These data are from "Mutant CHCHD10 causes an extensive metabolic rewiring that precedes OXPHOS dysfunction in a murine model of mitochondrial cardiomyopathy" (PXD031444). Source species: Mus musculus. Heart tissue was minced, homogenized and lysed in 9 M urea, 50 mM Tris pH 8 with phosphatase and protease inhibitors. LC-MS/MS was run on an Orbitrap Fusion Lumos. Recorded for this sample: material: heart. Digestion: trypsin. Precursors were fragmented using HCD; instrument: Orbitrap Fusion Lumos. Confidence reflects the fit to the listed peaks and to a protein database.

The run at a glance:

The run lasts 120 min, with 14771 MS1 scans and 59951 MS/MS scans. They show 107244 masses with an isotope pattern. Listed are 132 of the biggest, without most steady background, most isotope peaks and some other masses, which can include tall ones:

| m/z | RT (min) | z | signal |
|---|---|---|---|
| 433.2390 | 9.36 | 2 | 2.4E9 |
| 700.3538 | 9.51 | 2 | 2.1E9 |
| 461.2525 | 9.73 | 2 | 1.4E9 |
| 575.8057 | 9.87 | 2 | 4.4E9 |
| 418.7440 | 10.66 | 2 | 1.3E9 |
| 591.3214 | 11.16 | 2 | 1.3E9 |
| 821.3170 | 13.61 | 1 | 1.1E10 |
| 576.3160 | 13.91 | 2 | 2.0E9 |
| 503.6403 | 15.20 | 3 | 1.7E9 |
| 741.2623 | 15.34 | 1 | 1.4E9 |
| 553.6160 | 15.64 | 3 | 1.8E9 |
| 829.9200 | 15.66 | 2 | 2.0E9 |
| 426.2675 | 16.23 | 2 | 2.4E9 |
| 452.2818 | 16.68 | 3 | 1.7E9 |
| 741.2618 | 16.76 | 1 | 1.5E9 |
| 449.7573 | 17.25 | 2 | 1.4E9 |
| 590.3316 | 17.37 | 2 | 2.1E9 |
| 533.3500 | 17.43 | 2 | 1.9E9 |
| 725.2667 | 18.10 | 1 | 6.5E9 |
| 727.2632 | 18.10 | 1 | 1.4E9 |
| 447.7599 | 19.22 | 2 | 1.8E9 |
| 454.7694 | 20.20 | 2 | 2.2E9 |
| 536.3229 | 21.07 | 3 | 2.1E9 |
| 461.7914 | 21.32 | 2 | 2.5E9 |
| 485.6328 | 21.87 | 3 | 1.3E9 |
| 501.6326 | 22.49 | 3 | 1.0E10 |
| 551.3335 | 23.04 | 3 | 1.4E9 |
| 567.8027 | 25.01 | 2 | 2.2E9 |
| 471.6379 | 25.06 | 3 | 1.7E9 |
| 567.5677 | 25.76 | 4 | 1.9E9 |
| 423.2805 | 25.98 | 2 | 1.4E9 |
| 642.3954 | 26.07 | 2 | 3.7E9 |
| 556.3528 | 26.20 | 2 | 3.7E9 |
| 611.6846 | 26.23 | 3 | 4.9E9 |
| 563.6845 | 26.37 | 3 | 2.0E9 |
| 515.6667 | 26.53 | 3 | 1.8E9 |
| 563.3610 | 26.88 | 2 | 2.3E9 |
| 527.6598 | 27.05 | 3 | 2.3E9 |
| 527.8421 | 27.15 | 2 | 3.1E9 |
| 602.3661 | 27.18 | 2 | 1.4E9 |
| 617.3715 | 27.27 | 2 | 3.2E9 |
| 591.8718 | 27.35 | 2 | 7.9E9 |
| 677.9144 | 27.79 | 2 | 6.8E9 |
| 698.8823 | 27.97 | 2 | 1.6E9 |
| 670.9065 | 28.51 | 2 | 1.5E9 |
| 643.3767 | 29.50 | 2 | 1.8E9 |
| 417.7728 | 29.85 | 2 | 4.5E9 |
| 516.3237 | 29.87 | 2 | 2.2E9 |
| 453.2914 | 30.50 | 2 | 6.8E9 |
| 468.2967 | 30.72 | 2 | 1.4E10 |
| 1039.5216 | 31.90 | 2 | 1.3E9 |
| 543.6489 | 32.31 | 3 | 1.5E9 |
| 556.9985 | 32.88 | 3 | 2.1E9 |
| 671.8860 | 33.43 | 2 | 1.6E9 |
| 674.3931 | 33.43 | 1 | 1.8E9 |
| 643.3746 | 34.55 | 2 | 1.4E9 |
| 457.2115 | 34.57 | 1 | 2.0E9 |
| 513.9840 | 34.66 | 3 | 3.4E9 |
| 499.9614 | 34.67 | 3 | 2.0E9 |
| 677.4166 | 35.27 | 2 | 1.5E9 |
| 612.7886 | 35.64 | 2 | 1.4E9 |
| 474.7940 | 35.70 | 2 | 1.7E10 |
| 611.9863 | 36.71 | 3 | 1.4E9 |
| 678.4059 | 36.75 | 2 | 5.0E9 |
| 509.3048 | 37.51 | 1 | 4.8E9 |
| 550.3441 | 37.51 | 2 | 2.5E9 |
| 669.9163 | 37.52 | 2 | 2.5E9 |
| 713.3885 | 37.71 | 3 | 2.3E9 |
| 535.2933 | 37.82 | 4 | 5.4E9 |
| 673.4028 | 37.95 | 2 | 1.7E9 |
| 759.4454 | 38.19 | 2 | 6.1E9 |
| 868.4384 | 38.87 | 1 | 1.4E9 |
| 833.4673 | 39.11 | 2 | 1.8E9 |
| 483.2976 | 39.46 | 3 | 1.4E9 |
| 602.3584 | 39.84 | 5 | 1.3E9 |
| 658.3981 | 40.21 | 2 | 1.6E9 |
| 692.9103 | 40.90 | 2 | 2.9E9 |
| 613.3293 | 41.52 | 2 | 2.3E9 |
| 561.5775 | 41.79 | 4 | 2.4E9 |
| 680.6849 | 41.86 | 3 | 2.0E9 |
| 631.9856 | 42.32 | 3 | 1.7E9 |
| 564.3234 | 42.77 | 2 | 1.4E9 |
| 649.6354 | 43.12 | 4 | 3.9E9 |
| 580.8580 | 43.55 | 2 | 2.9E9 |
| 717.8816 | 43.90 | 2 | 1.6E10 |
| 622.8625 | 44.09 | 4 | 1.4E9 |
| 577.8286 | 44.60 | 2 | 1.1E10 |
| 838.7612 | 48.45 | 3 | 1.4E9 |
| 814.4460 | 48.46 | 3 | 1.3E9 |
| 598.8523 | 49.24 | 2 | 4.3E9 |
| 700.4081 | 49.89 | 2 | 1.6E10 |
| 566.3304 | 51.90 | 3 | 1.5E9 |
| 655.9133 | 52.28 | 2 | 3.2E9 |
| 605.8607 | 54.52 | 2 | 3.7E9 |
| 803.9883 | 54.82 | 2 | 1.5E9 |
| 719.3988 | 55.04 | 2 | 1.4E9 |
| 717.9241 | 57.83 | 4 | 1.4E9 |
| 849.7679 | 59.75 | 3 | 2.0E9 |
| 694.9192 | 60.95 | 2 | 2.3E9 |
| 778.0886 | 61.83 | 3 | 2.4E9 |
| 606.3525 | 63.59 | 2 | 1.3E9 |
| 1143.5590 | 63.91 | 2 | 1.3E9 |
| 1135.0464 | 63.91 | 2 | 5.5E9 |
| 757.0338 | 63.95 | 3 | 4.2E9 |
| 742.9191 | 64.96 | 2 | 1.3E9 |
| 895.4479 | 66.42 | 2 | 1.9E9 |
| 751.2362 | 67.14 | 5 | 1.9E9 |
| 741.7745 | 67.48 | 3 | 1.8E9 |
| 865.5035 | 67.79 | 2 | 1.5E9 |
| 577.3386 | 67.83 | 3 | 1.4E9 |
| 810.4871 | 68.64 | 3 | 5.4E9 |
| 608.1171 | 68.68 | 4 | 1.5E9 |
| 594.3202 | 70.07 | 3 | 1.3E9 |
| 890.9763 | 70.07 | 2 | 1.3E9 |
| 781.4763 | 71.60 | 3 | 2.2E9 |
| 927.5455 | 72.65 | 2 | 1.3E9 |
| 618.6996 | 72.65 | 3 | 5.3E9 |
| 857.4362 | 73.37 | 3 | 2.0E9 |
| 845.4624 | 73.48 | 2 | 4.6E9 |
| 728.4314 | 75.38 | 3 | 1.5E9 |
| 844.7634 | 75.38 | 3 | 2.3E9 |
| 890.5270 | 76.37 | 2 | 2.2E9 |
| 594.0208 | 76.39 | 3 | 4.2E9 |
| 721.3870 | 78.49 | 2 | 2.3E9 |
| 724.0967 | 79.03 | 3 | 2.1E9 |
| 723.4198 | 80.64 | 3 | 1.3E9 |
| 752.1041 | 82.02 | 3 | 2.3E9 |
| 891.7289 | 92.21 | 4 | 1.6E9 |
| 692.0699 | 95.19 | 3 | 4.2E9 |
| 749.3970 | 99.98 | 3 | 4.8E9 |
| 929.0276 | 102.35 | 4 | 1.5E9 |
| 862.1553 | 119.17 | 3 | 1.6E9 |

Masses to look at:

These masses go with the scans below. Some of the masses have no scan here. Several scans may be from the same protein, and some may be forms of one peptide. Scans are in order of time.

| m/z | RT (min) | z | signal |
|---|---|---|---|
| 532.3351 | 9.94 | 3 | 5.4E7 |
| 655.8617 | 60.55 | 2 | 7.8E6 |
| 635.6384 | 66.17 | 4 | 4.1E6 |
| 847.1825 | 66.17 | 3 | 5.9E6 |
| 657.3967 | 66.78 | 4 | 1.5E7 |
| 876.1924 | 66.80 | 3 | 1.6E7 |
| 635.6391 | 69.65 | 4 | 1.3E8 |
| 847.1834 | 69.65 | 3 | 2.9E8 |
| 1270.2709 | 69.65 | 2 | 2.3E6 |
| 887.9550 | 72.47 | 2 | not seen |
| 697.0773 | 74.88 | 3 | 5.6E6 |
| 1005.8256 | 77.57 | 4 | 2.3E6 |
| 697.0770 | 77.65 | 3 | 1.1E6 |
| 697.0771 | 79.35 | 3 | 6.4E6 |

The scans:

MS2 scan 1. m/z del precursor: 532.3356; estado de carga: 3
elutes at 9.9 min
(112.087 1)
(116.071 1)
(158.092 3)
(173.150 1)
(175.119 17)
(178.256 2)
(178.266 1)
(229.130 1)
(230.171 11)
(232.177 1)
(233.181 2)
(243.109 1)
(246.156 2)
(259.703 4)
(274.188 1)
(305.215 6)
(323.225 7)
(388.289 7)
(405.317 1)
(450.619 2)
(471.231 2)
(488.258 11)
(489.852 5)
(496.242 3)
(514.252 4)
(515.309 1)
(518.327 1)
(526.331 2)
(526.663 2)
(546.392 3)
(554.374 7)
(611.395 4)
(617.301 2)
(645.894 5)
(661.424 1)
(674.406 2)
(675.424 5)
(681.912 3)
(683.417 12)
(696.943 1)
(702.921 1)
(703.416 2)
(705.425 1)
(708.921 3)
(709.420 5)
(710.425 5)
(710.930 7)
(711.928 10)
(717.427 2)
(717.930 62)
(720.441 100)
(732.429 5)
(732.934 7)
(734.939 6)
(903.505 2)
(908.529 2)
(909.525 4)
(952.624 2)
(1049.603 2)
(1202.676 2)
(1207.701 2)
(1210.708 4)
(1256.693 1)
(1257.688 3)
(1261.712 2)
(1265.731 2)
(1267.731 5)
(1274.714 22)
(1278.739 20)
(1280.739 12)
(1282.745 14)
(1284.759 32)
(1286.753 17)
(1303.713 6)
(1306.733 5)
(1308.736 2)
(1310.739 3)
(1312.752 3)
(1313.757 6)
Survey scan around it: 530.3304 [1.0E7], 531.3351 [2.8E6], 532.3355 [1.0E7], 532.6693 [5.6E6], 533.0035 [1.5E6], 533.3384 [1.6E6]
Suggested sequence: [TMTpro]-KLK[TMTpro]ENQAR
Conf.: uncertain
Not ruled out: K[TMTpro]LK[TMTpro]ENQAR (uncertain)
The fragments leave the site open.
Peak annotations (best match): imm(R-NH3) at 112.087; y_1-NH3 at 158.092; y_1 at 175.119; y_2-NH3 at 229.130; y_2 at 246.156; whole tag at 305.215; a_1 at 405.317; y_4-NH3 at 471.231; y_4 at 488.258; b_3 2+ at 489.852; precursor-H2O 3+ at 526.331; precursor-NH3 3+ at 526.663; b_2 at 546.392; b_4 2+ at 554.374; b_5 2+ at 611.395; y_5 at 617.301; b_6 2+ at 675.424; y_6 at 1049.603

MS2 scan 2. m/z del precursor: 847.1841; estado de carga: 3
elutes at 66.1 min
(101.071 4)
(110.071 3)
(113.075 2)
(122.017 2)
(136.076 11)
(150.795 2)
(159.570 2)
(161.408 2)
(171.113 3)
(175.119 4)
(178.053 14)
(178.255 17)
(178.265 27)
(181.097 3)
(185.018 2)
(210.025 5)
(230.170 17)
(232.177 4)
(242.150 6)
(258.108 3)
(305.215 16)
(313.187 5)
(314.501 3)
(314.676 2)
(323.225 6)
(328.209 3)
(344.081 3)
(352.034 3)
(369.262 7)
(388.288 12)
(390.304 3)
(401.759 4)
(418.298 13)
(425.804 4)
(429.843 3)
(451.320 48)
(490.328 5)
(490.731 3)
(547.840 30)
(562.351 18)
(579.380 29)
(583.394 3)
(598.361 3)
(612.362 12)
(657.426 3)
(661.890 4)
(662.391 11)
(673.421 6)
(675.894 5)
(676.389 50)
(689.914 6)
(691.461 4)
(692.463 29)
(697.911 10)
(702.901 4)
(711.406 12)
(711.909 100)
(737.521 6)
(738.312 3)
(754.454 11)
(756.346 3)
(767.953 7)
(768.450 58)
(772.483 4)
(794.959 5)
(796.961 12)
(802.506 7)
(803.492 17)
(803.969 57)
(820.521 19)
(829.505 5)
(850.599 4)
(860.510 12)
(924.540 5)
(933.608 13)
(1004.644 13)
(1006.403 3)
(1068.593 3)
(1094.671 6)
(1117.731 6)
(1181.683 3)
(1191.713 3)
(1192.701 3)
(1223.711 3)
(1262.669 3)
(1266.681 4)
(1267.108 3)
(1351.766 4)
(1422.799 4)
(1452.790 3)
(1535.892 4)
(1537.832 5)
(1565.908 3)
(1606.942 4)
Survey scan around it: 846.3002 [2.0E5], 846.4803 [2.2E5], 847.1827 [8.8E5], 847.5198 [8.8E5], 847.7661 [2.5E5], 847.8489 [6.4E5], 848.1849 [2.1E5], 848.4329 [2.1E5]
Suggested sequence: [TMTpro]-K[TMTpro]IEDEQALALQLQK[TMTpro]
Conf.: secure
Not ruled out: none
Peak annotations: imm(Q) at 101.071; int. LQ at 242.150; int. EQ at 258.108; whole tag at 305.215; int. QAL at 313.187; b_1 2+ at 369.262; b_2 2+ at 425.804; y_1 at 451.320; b_3 2+ at 490.328; b_4 2+ at 547.840; y_2-NH3 at 562.351; y_2 at 579.380; b_5 2+ at 612.362; b_6 2+ at 676.389; y_3 at 692.463; b_7-H2O 2+ at 702.901; b_7 2+ at 711.909; b_1 at 737.521; b_8 2+ at 768.450; b_9-H2O 2+ at 794.959; y_4-H2O at 802.506; y_4-NH3 at 803.492; b_9 2+ at 803.969; y_4 at 820.521; b_2 at 850.599; b_10 2+ at 860.510; b_11 2+ at 924.540; y_5 at 933.608; y_6 at 1004.644; b_4 at 1094.671; y_7 at 1117.731; b_5 at 1223.711; b_6 at 1351.766; b_7 at 1422.799; b_8 at 1535.892; b_9 at 1606.942

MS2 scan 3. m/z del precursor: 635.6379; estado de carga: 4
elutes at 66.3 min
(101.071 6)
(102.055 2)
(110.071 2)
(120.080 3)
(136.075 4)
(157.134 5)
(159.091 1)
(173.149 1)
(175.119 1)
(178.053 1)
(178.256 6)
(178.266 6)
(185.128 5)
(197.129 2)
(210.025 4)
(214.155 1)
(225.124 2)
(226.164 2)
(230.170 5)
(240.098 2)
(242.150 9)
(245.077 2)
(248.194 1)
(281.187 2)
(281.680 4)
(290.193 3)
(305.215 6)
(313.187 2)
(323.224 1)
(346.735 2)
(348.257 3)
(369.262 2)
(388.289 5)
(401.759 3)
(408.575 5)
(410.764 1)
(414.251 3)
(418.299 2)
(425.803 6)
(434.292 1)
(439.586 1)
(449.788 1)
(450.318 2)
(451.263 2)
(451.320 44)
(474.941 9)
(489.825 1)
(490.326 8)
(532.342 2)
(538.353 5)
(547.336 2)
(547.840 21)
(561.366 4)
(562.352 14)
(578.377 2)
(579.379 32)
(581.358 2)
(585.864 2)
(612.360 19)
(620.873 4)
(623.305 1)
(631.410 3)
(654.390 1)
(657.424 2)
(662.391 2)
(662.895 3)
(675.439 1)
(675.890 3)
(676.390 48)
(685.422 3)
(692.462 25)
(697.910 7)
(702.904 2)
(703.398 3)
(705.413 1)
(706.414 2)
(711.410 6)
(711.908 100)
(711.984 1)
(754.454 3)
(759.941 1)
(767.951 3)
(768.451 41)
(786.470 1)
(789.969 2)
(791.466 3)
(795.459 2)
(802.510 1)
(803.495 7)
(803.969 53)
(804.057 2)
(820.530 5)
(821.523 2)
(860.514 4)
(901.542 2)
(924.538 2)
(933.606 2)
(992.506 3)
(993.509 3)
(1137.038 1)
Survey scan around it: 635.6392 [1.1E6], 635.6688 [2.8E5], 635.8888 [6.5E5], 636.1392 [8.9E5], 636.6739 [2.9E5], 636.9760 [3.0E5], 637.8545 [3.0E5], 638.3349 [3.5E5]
The same neutral mass as scan 2, in a different charge state and at about the same time. Shared peaks include scan 2's b_8 2+, b_9 2+, b_10 2+, b_11 2+, y_1, y_2, y_3 and y_5.
Suggested sequence: [TMTpro]-K[TMTpro]IEDEQALALQLQK[TMTpro]
Conf.: secure
Not ruled out: none
Peak annotations: imm(Q) at 101.071; imm(E) at 102.055; int. AL-CO at 157.134; int. AL at 185.128; int. LQ-CO at 214.155; y_1 2+ at 226.164; int. LQ at 242.150; int. ED at 245.077; y_2-NH3 2+ at 281.680; y_2 2+ at 290.193; whole tag at 305.215; int. QAL at 313.187; y_3 2+ at 346.735; b_1 2+ at 369.262; y_4 2+ at 410.764; b_2 2+ at 425.803; y_1-NH3 at 434.292; y_1 at 451.320; b_3 2+ at 490.326; b_4 2+ at 547.840; y_2-H2O at 561.366; y_2-NH3 at 562.352; y_2 at 579.379; b_5 2+ at 612.360; y_3-NH3 at 675.439; b_6 2+ at 676.390; y_3 at 692.462; b_7-H2O 2+ at 702.904; b_7-NH3 2+ at 703.398; b_7 2+ at 711.908; b_8-NH3 2+ at 759.941; b_8 2+ at 768.451; b_9-NH3 2+ at 795.459; y_4-H2O at 802.510; y_4-NH3 at 803.495; b_9 2+ at 803.969; b_10 2+ at 860.514; b_11 2+ at 924.538; y_5 at 933.606

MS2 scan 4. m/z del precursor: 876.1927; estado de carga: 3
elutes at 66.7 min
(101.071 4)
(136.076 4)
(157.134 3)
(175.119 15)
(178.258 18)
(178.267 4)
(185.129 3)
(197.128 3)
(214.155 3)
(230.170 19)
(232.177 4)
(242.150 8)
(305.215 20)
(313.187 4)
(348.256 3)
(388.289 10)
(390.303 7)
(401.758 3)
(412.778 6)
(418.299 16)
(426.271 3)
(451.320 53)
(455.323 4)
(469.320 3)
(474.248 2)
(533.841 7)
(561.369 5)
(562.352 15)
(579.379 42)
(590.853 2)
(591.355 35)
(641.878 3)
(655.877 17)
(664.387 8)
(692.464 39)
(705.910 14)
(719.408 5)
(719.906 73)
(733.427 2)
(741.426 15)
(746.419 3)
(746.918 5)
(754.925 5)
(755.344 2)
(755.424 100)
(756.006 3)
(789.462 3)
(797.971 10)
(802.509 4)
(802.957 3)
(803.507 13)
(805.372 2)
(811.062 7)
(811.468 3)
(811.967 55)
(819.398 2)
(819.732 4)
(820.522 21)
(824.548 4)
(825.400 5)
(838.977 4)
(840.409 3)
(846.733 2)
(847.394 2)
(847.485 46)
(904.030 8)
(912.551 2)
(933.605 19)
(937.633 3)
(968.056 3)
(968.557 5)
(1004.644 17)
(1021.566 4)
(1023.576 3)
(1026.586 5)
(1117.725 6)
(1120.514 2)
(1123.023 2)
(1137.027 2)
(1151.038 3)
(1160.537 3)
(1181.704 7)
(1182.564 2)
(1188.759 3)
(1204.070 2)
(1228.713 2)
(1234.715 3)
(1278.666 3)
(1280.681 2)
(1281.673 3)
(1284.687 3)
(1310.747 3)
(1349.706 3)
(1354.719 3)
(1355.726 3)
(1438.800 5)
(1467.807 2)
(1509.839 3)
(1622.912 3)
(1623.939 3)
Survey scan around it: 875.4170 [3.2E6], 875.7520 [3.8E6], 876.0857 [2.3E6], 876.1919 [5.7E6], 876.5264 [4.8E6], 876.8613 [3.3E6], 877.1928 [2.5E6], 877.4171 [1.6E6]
Compared with scan 2, the neutral mass is about 87.03 Da heavier. The peaks in common include that scan's y_1, y_2, y_3, y_4, y_5, y_6 and y_7. Moved by the same mass, divided by the ion's charge: that scan's b_1 to 824.548 (b_2 here), b_1 2+ to 412.778 (b_2 2+ here), b_2 to 937.633 (b_3 here), b_2 2+ to 469.320 (b_3 2+ here), b_3 2+ to 533.841 (b_4 2+ here).
Suggested sequence: [TMTpro]-SK[TMTpro]IEDEQALALQLQK[TMTpro]
Conf.: secure
Not ruled out: none
Peak annotations: imm(Q) at 101.071; int. AL-CO at 157.134; int. AL at 185.129; int. LQ-CO at 214.155; int. LQ at 242.150; whole tag at 305.215; int. QAL at 313.187; b_2 2+ at 412.778; int. LALQ at 426.271; y_1 at 451.320; b_3 2+ at 469.320; b_4 2+ at 533.841; y_2-H2O at 561.369; y_2-NH3 at 562.352; y_2 at 579.379; b_5 2+ at 591.355; b_6 2+ at 655.877; y_3 at 692.464; b_7 2+ at 719.906; b_8-H2O 2+ at 746.419; b_8-NH3 2+ at 746.918; b_8 2+ at 755.424; y_4-H2O at 802.509; b_9-H2O 2+ at 802.957; b_9 2+ at 811.967; y_4 at 820.522; b_2 at 824.548; b_10-NH3 2+ at 838.977; b_10 2+ at 847.485; b_11 2+ at 904.030; y_5 at 933.605; b_3 at 937.633; b_12 2+ at 968.056; b_12 2+ 13C at 968.557; y_6 at 1004.644; y_7 at 1117.725; b_5 at 1181.704; y_8 at 1188.759; b_6 at 1310.747; b_7 at 1438.800; b_8 at 1509.839; b_9 at 1622.912

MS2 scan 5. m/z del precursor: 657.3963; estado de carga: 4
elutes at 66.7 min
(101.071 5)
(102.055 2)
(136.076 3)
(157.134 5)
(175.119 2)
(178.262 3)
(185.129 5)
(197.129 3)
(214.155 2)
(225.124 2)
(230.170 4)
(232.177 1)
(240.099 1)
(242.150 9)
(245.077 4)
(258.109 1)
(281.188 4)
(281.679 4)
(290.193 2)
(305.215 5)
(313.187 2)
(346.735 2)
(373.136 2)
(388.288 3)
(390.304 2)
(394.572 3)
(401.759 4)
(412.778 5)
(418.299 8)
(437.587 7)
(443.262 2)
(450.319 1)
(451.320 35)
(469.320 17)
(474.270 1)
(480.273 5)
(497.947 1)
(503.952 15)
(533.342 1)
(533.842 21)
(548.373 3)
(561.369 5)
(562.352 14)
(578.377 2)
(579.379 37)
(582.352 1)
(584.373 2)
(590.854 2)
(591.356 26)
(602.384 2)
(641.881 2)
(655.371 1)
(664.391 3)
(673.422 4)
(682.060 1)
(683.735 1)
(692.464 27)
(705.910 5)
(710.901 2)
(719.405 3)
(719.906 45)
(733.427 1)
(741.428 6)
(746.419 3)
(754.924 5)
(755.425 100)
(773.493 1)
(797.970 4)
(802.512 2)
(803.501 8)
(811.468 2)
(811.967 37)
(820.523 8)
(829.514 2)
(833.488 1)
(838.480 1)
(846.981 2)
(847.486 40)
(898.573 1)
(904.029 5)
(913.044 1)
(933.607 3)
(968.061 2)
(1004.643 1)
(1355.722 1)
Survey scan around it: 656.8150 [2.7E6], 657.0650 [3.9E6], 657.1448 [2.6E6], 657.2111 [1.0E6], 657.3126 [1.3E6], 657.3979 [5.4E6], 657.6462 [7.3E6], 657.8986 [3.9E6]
The same neutral mass as scan 4, in a different charge state and at about the same time. Recurring here: that scan's b_11 2+, b_12 2+, y_1, y_2, y_3, y_4, y_5 and y_6.
Suggested sequence: [TMTpro]-SK[TMTpro]IEDEQALALQLQK[TMTpro]
Conf.: secure
Not ruled out: none
Peak annotations: imm(Q) at 101.071; imm(E) at 102.055; int. AL-CO at 157.134; int. AL at 185.129; int. LQ-CO at 214.155; int. EQ-H2O at 240.099; int. LQ at 242.150; int. ED at 245.077; int. EQ at 258.109; y_2-NH3 2+ at 281.679; y_2 2+ at 290.193; whole tag at 305.215; int. QAL at 313.187; y_3 2+ at 346.735; int. DEQ at 373.136; b_2 2+ at 412.778; y_1 at 451.320; b_3 2+ at 469.320; b_4 2+ at 533.842; y_2-H2O at 561.369; y_2-NH3 at 562.352; y_2 at 579.379; b_5-H2O 2+ at 582.352; b_5 2+ at 591.356; y_3 at 692.464; b_7-H2O 2+ at 710.901; b_7 2+ at 719.906; b_8-H2O 2+ at 746.419; b_8 2+ at 755.425; y_4-H2O at 802.512; y_4-NH3 at 803.501; b_9 2+ at 811.967; y_4 at 820.523; b_10-H2O 2+ at 838.480; b_10 2+ at 847.486; b_11 2+ at 904.029; y_5 at 933.607; b_12 2+ at 968.061; y_6 at 1004.643

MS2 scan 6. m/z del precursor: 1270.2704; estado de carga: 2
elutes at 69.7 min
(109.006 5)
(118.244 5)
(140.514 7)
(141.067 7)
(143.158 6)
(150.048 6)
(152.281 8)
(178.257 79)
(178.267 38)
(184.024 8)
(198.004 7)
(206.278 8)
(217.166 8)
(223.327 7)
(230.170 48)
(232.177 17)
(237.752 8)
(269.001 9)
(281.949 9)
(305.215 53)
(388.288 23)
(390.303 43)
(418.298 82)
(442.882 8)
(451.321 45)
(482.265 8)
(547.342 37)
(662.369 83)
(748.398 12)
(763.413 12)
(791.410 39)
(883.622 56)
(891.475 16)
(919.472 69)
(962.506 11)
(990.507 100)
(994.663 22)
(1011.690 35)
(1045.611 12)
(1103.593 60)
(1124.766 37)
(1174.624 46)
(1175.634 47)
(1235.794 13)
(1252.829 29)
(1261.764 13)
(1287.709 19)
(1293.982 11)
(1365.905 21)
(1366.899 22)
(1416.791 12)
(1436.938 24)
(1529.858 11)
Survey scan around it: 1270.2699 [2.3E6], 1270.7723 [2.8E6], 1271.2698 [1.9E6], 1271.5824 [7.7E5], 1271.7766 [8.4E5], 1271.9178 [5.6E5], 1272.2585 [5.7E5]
Suggested sequence: [TMTpro]-IEDEQALALQLQK[TMTpro]K[TMTpro]
Conf.: secure
Not ruled out: none
Peak annotations: whole tag at 305.215; a_1 at 390.303; b_1 at 418.298; y_1 at 451.321; b_2 at 547.342; b_3 at 662.369; a_4 at 763.413; b_4 at 791.410; y_2 at 883.622; a_5 at 891.475; b_5 at 919.472; a_6 at 962.506; b_6 at 990.507; y_3-NH3 at 994.663; y_3 at 1011.690; b_7 at 1103.593; y_4 at 1124.766; b_8 at 1174.624; b_8 13C at 1175.634; y_5-NH3 at 1235.794; y_5 at 1252.829; precursor-NH3 2+ at 1261.764; b_9 at 1287.709; y_6 at 1365.905; y_6 13C at 1366.899; y_7 at 1436.938

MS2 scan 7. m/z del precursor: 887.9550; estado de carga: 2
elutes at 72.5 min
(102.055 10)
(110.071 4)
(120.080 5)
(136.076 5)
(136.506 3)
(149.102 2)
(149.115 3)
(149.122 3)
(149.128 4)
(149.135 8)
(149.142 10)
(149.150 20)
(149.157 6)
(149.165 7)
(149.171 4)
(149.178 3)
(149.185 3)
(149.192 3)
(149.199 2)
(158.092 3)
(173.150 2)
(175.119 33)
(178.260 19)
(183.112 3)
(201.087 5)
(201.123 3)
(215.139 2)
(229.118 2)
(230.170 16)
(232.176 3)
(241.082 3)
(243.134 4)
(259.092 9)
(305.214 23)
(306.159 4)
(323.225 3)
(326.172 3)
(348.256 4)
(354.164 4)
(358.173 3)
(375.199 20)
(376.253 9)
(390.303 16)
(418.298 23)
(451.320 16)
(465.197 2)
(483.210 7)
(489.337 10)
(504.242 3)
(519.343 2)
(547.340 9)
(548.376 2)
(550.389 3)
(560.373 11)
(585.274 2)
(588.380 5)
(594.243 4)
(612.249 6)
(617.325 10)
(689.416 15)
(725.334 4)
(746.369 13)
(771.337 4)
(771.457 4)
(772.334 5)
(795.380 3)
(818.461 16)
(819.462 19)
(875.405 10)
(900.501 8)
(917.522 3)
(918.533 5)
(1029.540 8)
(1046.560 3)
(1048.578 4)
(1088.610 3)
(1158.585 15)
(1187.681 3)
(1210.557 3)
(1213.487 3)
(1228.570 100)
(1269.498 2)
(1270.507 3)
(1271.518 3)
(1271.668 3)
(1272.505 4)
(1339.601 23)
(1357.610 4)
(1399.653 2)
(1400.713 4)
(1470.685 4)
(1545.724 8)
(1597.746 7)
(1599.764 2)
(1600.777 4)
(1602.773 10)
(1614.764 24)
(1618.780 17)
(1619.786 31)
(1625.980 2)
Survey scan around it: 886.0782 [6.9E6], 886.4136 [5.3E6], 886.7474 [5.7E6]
Suggested sequence: [TMTpro]-IEE[Dehydrated]LEEEIEAER
Conf.: uncertain
Not ruled out: [TMTpro]-IEE[Dehydrated]LEEELEAER (uncertain)
The I/L forms fit the peaks equally well.
Peak annotations (best match): imm(E) at 102.055; y_1-NH3 at 158.092; y_1 at 175.119; whole tag at 305.214; int. EE[Dehydrated]L at 354.164; y_3-NH3 at 358.173; y_3 at 375.199; a_1 at 390.303; b_1 at 418.298; int. EE[Dehydrated]LE at 483.210; y_4 at 504.242; a_2 at 519.343; b_2 at 547.340; y_5 at 617.325; y_6 at 746.369; b_4 at 771.457; y_7 at 875.405; b_5 at 900.501; b_6 at 1029.540; b_7 at 1158.585; y_10-H2O at 1210.557; y_10 at 1228.570; b_8 at 1271.668; y_11-H2O at 1339.601; y_11 at 1357.610; b_9 at 1400.713; b_11 at 1600.777

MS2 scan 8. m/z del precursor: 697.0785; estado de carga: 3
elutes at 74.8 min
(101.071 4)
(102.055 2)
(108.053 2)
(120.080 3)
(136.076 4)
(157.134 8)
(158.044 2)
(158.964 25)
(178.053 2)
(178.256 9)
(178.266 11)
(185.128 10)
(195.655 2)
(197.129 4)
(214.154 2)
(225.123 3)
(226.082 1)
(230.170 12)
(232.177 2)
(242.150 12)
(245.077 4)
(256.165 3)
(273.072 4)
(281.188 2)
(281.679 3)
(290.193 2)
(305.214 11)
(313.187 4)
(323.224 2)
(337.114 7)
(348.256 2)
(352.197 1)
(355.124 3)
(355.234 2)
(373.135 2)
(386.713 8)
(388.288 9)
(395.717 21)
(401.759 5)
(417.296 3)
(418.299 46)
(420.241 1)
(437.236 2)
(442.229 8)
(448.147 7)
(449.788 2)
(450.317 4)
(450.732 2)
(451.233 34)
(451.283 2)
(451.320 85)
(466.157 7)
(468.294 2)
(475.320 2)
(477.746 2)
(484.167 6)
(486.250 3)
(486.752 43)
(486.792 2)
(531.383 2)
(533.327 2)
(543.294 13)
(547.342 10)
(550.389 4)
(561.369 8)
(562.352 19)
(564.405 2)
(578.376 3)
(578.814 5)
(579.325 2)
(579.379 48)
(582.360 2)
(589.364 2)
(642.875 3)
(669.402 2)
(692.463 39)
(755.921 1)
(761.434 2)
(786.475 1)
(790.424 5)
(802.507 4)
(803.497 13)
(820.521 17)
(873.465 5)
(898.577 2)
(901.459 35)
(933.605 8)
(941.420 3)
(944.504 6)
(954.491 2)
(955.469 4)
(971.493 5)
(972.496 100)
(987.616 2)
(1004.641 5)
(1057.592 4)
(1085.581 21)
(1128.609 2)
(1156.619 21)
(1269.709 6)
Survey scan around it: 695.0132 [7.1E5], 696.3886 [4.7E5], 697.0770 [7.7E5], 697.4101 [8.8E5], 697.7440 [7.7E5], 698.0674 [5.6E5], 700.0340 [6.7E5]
Relative to scan 3, the neutral mass is about 450.31 Da lighter. Recurring here: that scan's y_1, y_2, y_2 2+, y_3 and y_5.
Suggested sequence: [TMTpro]-IED[Dehydrated]EQALALQLQK[TMTpro]
Conf.: uncertain
Not ruled out: [TMTpro]-IEDE[Dehydrated]QALALQLQK[TMTpro] (outside chance)
The fragments leave the site open.
Peak annotations (best match): imm(Q) at 101.071; imm(E) at 102.055; int. AL-CO at 157.134; int. AL at 185.128; int. LQ-CO at 214.154; int. LQ at 242.150; int. ALA at 256.165; y_2-NH3 2+ at 281.679; y_2 2+ at 290.193; whole tag at 305.214; int. QAL at 313.187; int. D[Dehydrated]EQ-H2O at 337.114; int. D[Dehydrated]EQ at 355.124; int. LQL at 355.234; b_1 at 418.299; int. EQAL at 442.229; y_1 at 451.320; int. ED[Dehydrated]EQ at 484.167; b_2 at 547.342; y_2-H2O at 561.369; y_2-NH3 at 562.352; y_2 at 579.379; y_3 at 692.463; y_4-H2O at 802.507; y_4-NH3 at 803.497; y_4 at 820.521; a_5 at 873.465; b_5 at 901.459; y_5 at 933.605; a_6 at 944.504; b_6-H2O at 954.491; b_6-NH3 at 955.469; b_6 at 972.496; y_6-NH3 at 987.616; y_6 at 1004.641; a_7 at 1057.592; b_7 at 1085.581; b_8 at 1156.619; b_9 at 1269.709

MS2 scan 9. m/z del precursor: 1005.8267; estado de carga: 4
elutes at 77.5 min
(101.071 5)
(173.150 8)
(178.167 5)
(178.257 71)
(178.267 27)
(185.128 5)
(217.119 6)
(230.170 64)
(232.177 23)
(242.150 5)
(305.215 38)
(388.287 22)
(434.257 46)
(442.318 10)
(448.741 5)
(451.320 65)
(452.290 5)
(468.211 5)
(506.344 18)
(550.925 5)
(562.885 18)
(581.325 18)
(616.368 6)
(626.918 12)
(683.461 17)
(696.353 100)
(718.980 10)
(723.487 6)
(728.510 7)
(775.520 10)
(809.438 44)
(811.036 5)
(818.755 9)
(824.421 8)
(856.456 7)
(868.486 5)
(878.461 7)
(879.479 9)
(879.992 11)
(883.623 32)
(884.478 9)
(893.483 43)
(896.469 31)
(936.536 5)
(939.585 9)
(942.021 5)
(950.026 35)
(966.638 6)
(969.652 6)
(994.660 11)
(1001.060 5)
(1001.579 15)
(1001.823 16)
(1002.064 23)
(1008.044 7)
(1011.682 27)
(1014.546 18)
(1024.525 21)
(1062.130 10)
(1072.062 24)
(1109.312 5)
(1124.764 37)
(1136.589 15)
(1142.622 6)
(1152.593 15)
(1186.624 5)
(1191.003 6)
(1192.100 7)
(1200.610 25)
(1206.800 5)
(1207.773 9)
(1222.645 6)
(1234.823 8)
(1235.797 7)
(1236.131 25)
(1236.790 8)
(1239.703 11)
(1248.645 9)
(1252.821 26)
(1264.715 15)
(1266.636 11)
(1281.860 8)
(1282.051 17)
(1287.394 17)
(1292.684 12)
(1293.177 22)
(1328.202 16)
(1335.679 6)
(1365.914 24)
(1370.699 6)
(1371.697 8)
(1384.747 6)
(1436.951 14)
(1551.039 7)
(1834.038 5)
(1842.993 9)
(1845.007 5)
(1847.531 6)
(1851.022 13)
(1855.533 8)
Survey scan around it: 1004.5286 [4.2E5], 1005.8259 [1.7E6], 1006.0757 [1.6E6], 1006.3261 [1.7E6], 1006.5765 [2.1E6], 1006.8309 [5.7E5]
Against scan 6, this peptide measures about 1480.75 Da heavier. Recurring here: scan 6's y_1, y_2, y_3, y_4, y_5, y_6 and y_7.
Suggested sequence: [TMTpro]-EFDISQQNSK[TMTpro]IEDEQALALQLQK[TMTpro]K[TMTpro]
Conf.: secure
Not ruled out: none
Peak annotations: imm(Q) at 101.071; int. AL at 185.128; int. LQ at 242.150; whole tag at 305.215; b_1 at 434.257; y_2 2+ at 442.318; y_1 at 451.320; y_3 2+ at 506.344; y_4 2+ at 562.885; b_2 at 581.325; y_5 2+ at 626.918; y_6 2+ at 683.461; b_3 at 696.353; y_7 2+ at 718.980; y_8 2+ at 775.520; b_4 at 809.438; y_9 2+ at 811.036; b_5-H2O at 878.461; y_2 at 883.623; b_10-H2O 2+ at 884.478; b_10 2+ at 893.483; b_5 at 896.469; y_11 2+ at 939.585; b_11 2+ at 950.026; y_3-NH3 at 994.660; precursor-NH3 4+ at 1001.579; precursor-NH3 4+ 13C at 1001.823; y_3 at 1011.682; b_12 2+ at 1014.546; b_6 at 1024.525; b_13 2+ at 1072.062; y_4 at 1124.764; b_14 2+ at 1136.589; b_7 at 1152.593; b_15-NH3 2+ at 1192.100; b_15 2+ at 1200.610; y_5-NH3 at 1235.797; b_16 2+ at 1236.131; y_5-NH3 13C at 1236.790; y_5 at 1252.821; b_8 at 1266.636; b_17 2+ at 1292.684; b_17 2+ 13C at 1293.177; b_18 2+ at 1328.202; y_6 at 1365.914; b_19 2+ at 1384.747; y_7 at 1436.951

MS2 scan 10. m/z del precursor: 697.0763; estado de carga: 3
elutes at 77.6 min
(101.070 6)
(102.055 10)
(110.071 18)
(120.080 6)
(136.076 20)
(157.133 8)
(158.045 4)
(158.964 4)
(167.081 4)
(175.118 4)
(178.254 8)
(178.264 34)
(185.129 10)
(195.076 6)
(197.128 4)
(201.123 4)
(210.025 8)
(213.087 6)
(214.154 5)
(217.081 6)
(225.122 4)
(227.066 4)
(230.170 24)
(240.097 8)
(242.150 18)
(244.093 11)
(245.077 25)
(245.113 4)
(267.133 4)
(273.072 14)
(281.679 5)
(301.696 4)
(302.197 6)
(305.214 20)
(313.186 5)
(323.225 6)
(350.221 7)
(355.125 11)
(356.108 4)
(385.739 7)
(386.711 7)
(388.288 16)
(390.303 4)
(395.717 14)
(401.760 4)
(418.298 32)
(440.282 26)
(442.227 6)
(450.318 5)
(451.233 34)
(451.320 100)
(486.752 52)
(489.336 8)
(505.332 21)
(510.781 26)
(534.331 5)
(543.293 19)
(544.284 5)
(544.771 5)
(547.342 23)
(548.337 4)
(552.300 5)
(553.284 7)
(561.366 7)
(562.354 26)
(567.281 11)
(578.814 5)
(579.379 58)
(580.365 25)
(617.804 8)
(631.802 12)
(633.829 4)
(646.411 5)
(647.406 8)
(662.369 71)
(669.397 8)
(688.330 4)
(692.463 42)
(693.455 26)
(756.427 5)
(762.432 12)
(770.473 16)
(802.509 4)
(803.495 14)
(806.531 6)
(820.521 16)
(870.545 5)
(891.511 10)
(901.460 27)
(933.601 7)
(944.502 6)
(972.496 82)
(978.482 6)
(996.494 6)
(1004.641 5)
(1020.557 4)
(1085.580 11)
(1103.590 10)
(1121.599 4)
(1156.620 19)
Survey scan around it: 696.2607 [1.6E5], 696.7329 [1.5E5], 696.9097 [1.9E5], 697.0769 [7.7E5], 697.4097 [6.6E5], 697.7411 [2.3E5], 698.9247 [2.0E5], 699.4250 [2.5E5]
Relative to scan 3, the neutral mass is about 450.32 Da lighter. Recurring here: scan 3's y_1, y_2, y_3 and y_5.
Suggested sequence: [TMTpro]-IEDE[Dehydrated]QALALQLQK[TMTpro]
Conf.: probable
Not ruled out: none
Peak annotations: imm(Q) at 101.070; imm(E) at 102.055; y_2-NH3 2+ at 281.679; whole tag at 305.214; int. QAL at 313.186; int. DE[Dehydrated]Q at 355.125; int. EDE[Dehydrated] at 356.108; a_1 at 390.303; b_1 at 418.298; y_1 at 451.320; b_2 at 547.342; y_2-H2O at 561.366; y_2-NH3 at 562.354; y_2 at 579.379; b_3 at 662.369; y_3 at 692.463; y_4-H2O at 802.509; y_4-NH3 at 803.495; y_4 at 820.521; b_5 at 901.460; y_5 at 933.601; a_6 at 944.502; b_6 at 972.496; y_6 at 1004.641; b_7 at 1085.580; b_8 at 1156.620

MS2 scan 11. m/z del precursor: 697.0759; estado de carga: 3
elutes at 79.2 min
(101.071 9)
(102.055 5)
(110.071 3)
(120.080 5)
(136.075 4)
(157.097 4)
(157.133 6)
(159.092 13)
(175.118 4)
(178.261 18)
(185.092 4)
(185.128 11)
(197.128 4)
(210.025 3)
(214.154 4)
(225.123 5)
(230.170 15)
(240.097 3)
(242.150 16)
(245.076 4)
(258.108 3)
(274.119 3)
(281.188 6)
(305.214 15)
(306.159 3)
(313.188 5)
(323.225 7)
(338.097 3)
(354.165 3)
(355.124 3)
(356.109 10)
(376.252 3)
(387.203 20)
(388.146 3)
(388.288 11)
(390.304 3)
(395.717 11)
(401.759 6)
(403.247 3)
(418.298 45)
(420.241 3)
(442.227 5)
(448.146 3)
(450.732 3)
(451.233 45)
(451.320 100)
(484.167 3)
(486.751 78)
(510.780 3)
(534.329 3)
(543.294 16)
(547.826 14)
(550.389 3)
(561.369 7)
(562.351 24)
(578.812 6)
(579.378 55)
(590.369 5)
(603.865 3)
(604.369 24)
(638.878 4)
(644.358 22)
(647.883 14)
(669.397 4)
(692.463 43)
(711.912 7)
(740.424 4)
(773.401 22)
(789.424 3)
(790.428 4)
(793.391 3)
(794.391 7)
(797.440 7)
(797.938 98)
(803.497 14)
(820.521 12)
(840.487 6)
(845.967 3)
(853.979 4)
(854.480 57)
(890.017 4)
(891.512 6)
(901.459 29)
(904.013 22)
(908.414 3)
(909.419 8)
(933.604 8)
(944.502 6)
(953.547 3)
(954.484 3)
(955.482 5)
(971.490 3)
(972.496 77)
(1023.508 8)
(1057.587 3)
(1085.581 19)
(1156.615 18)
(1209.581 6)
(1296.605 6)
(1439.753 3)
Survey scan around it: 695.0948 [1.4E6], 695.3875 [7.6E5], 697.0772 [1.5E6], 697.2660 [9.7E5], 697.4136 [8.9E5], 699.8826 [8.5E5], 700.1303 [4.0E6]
The same precursor as scan 10, but 2 min later. A modification may sit on another residue here, which would move the fragments between the two sites. Shared peaks include scan 10's b_6, b_7, b_8, y_1, y_2, y_3, y_4 and y_5.
Suggested sequence: [TMTpro]-IED[Dehydrated]EQALALQLQK[TMTpro]
Conf.: uncertain
Not ruled out: [TMTpro]-IE[Dehydrated]DEQALALQLQK[TMTpro] (outside chance)
The fragments leave the site open.
Peak annotations (best match): imm(Q) at 101.071; imm(E) at 102.055; whole tag at 305.214; int. QAL at 313.188; int. ED[Dehydrated]E-H2O at 338.097; int. D[Dehydrated]EQ at 355.124; int. ED[Dehydrated]E at 356.109; a_1 at 390.304; b_1 at 418.298; int. EQAL at 442.227; y_1 at 451.320; int. ED[Dehydrated]EQ at 484.167; y_2-H2O at 561.369; y_2-NH3 at 562.351; y_2 at 579.378; b_3 at 644.358; y_3 at 692.463; b_4 at 773.401; y_4-NH3 at 803.497; y_4 at 820.521; b_5 at 901.459; y_5 at 933.604; a_6 at 944.502; b_6-H2O at 954.484; b_6 at 972.496; a_7 at 1057.587; b_7 at 1085.581; b_8 at 1156.615

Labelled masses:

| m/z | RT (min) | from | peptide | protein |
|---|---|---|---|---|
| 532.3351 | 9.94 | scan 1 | [TMTpro]-KLK[TMTpro]ENQAR (site uncertain) | Myh6 |
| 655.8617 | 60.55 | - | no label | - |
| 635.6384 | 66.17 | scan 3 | [TMTpro]-K[TMTpro]IEDEQALALQLQK[TMTpro] | Myh6 |
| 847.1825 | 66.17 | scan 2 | [TMTpro]-K[TMTpro]IEDEQALALQLQK[TMTpro] | Myh6 |
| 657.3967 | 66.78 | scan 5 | [TMTpro]-SK[TMTpro]IEDEQALALQLQK[TMTpro] | Myh6 |
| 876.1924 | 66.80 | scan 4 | [TMTpro]-SK[TMTpro]IEDEQALALQLQK[TMTpro] | Myh6 |
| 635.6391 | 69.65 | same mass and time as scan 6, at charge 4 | [TMTpro]-IEDEQALALQLQK[TMTpro]K[TMTpro] | Myh6 |
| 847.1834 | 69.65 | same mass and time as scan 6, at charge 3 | [TMTpro]-IEDEQALALQLQK[TMTpro]K[TMTpro] | Myh6 |
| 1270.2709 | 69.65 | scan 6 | [TMTpro]-IEDEQALALQLQK[TMTpro]K[TMTpro] | Myh6 |
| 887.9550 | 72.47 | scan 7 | [TMTpro]-IEE[Dehydrated]LEEEIEAER (I or L uncertain) | Myh6 (or a close relative) |
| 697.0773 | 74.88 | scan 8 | [TMTpro]-IED[Dehydrated]EQALALQLQK[TMTpro] (site uncertain) | Myh6 |
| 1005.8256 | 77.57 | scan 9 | [TMTpro]-EFDISQQNSK[TMTpro]IEDEQALALQLQK[TMTpro]K[TMTpro] | Myh6 |
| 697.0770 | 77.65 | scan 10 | [TMTpro]-IEDE[Dehydrated]QALALQLQK[TMTpro] | Myh6 |
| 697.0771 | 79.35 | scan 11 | [TMTpro]-IED[Dehydrated]EQALALQLQK[TMTpro] (site uncertain) | Myh6 |

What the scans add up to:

- Scans 1, 2, 3, 4, 5, 6, 7, 8, 9, 10 and 11: 7 peptides of Myosin-6 (Myh6, Q02566). These scans cover residues 1086-1128 of its 1938 residues. 1 of the peptides could also come from a close relative.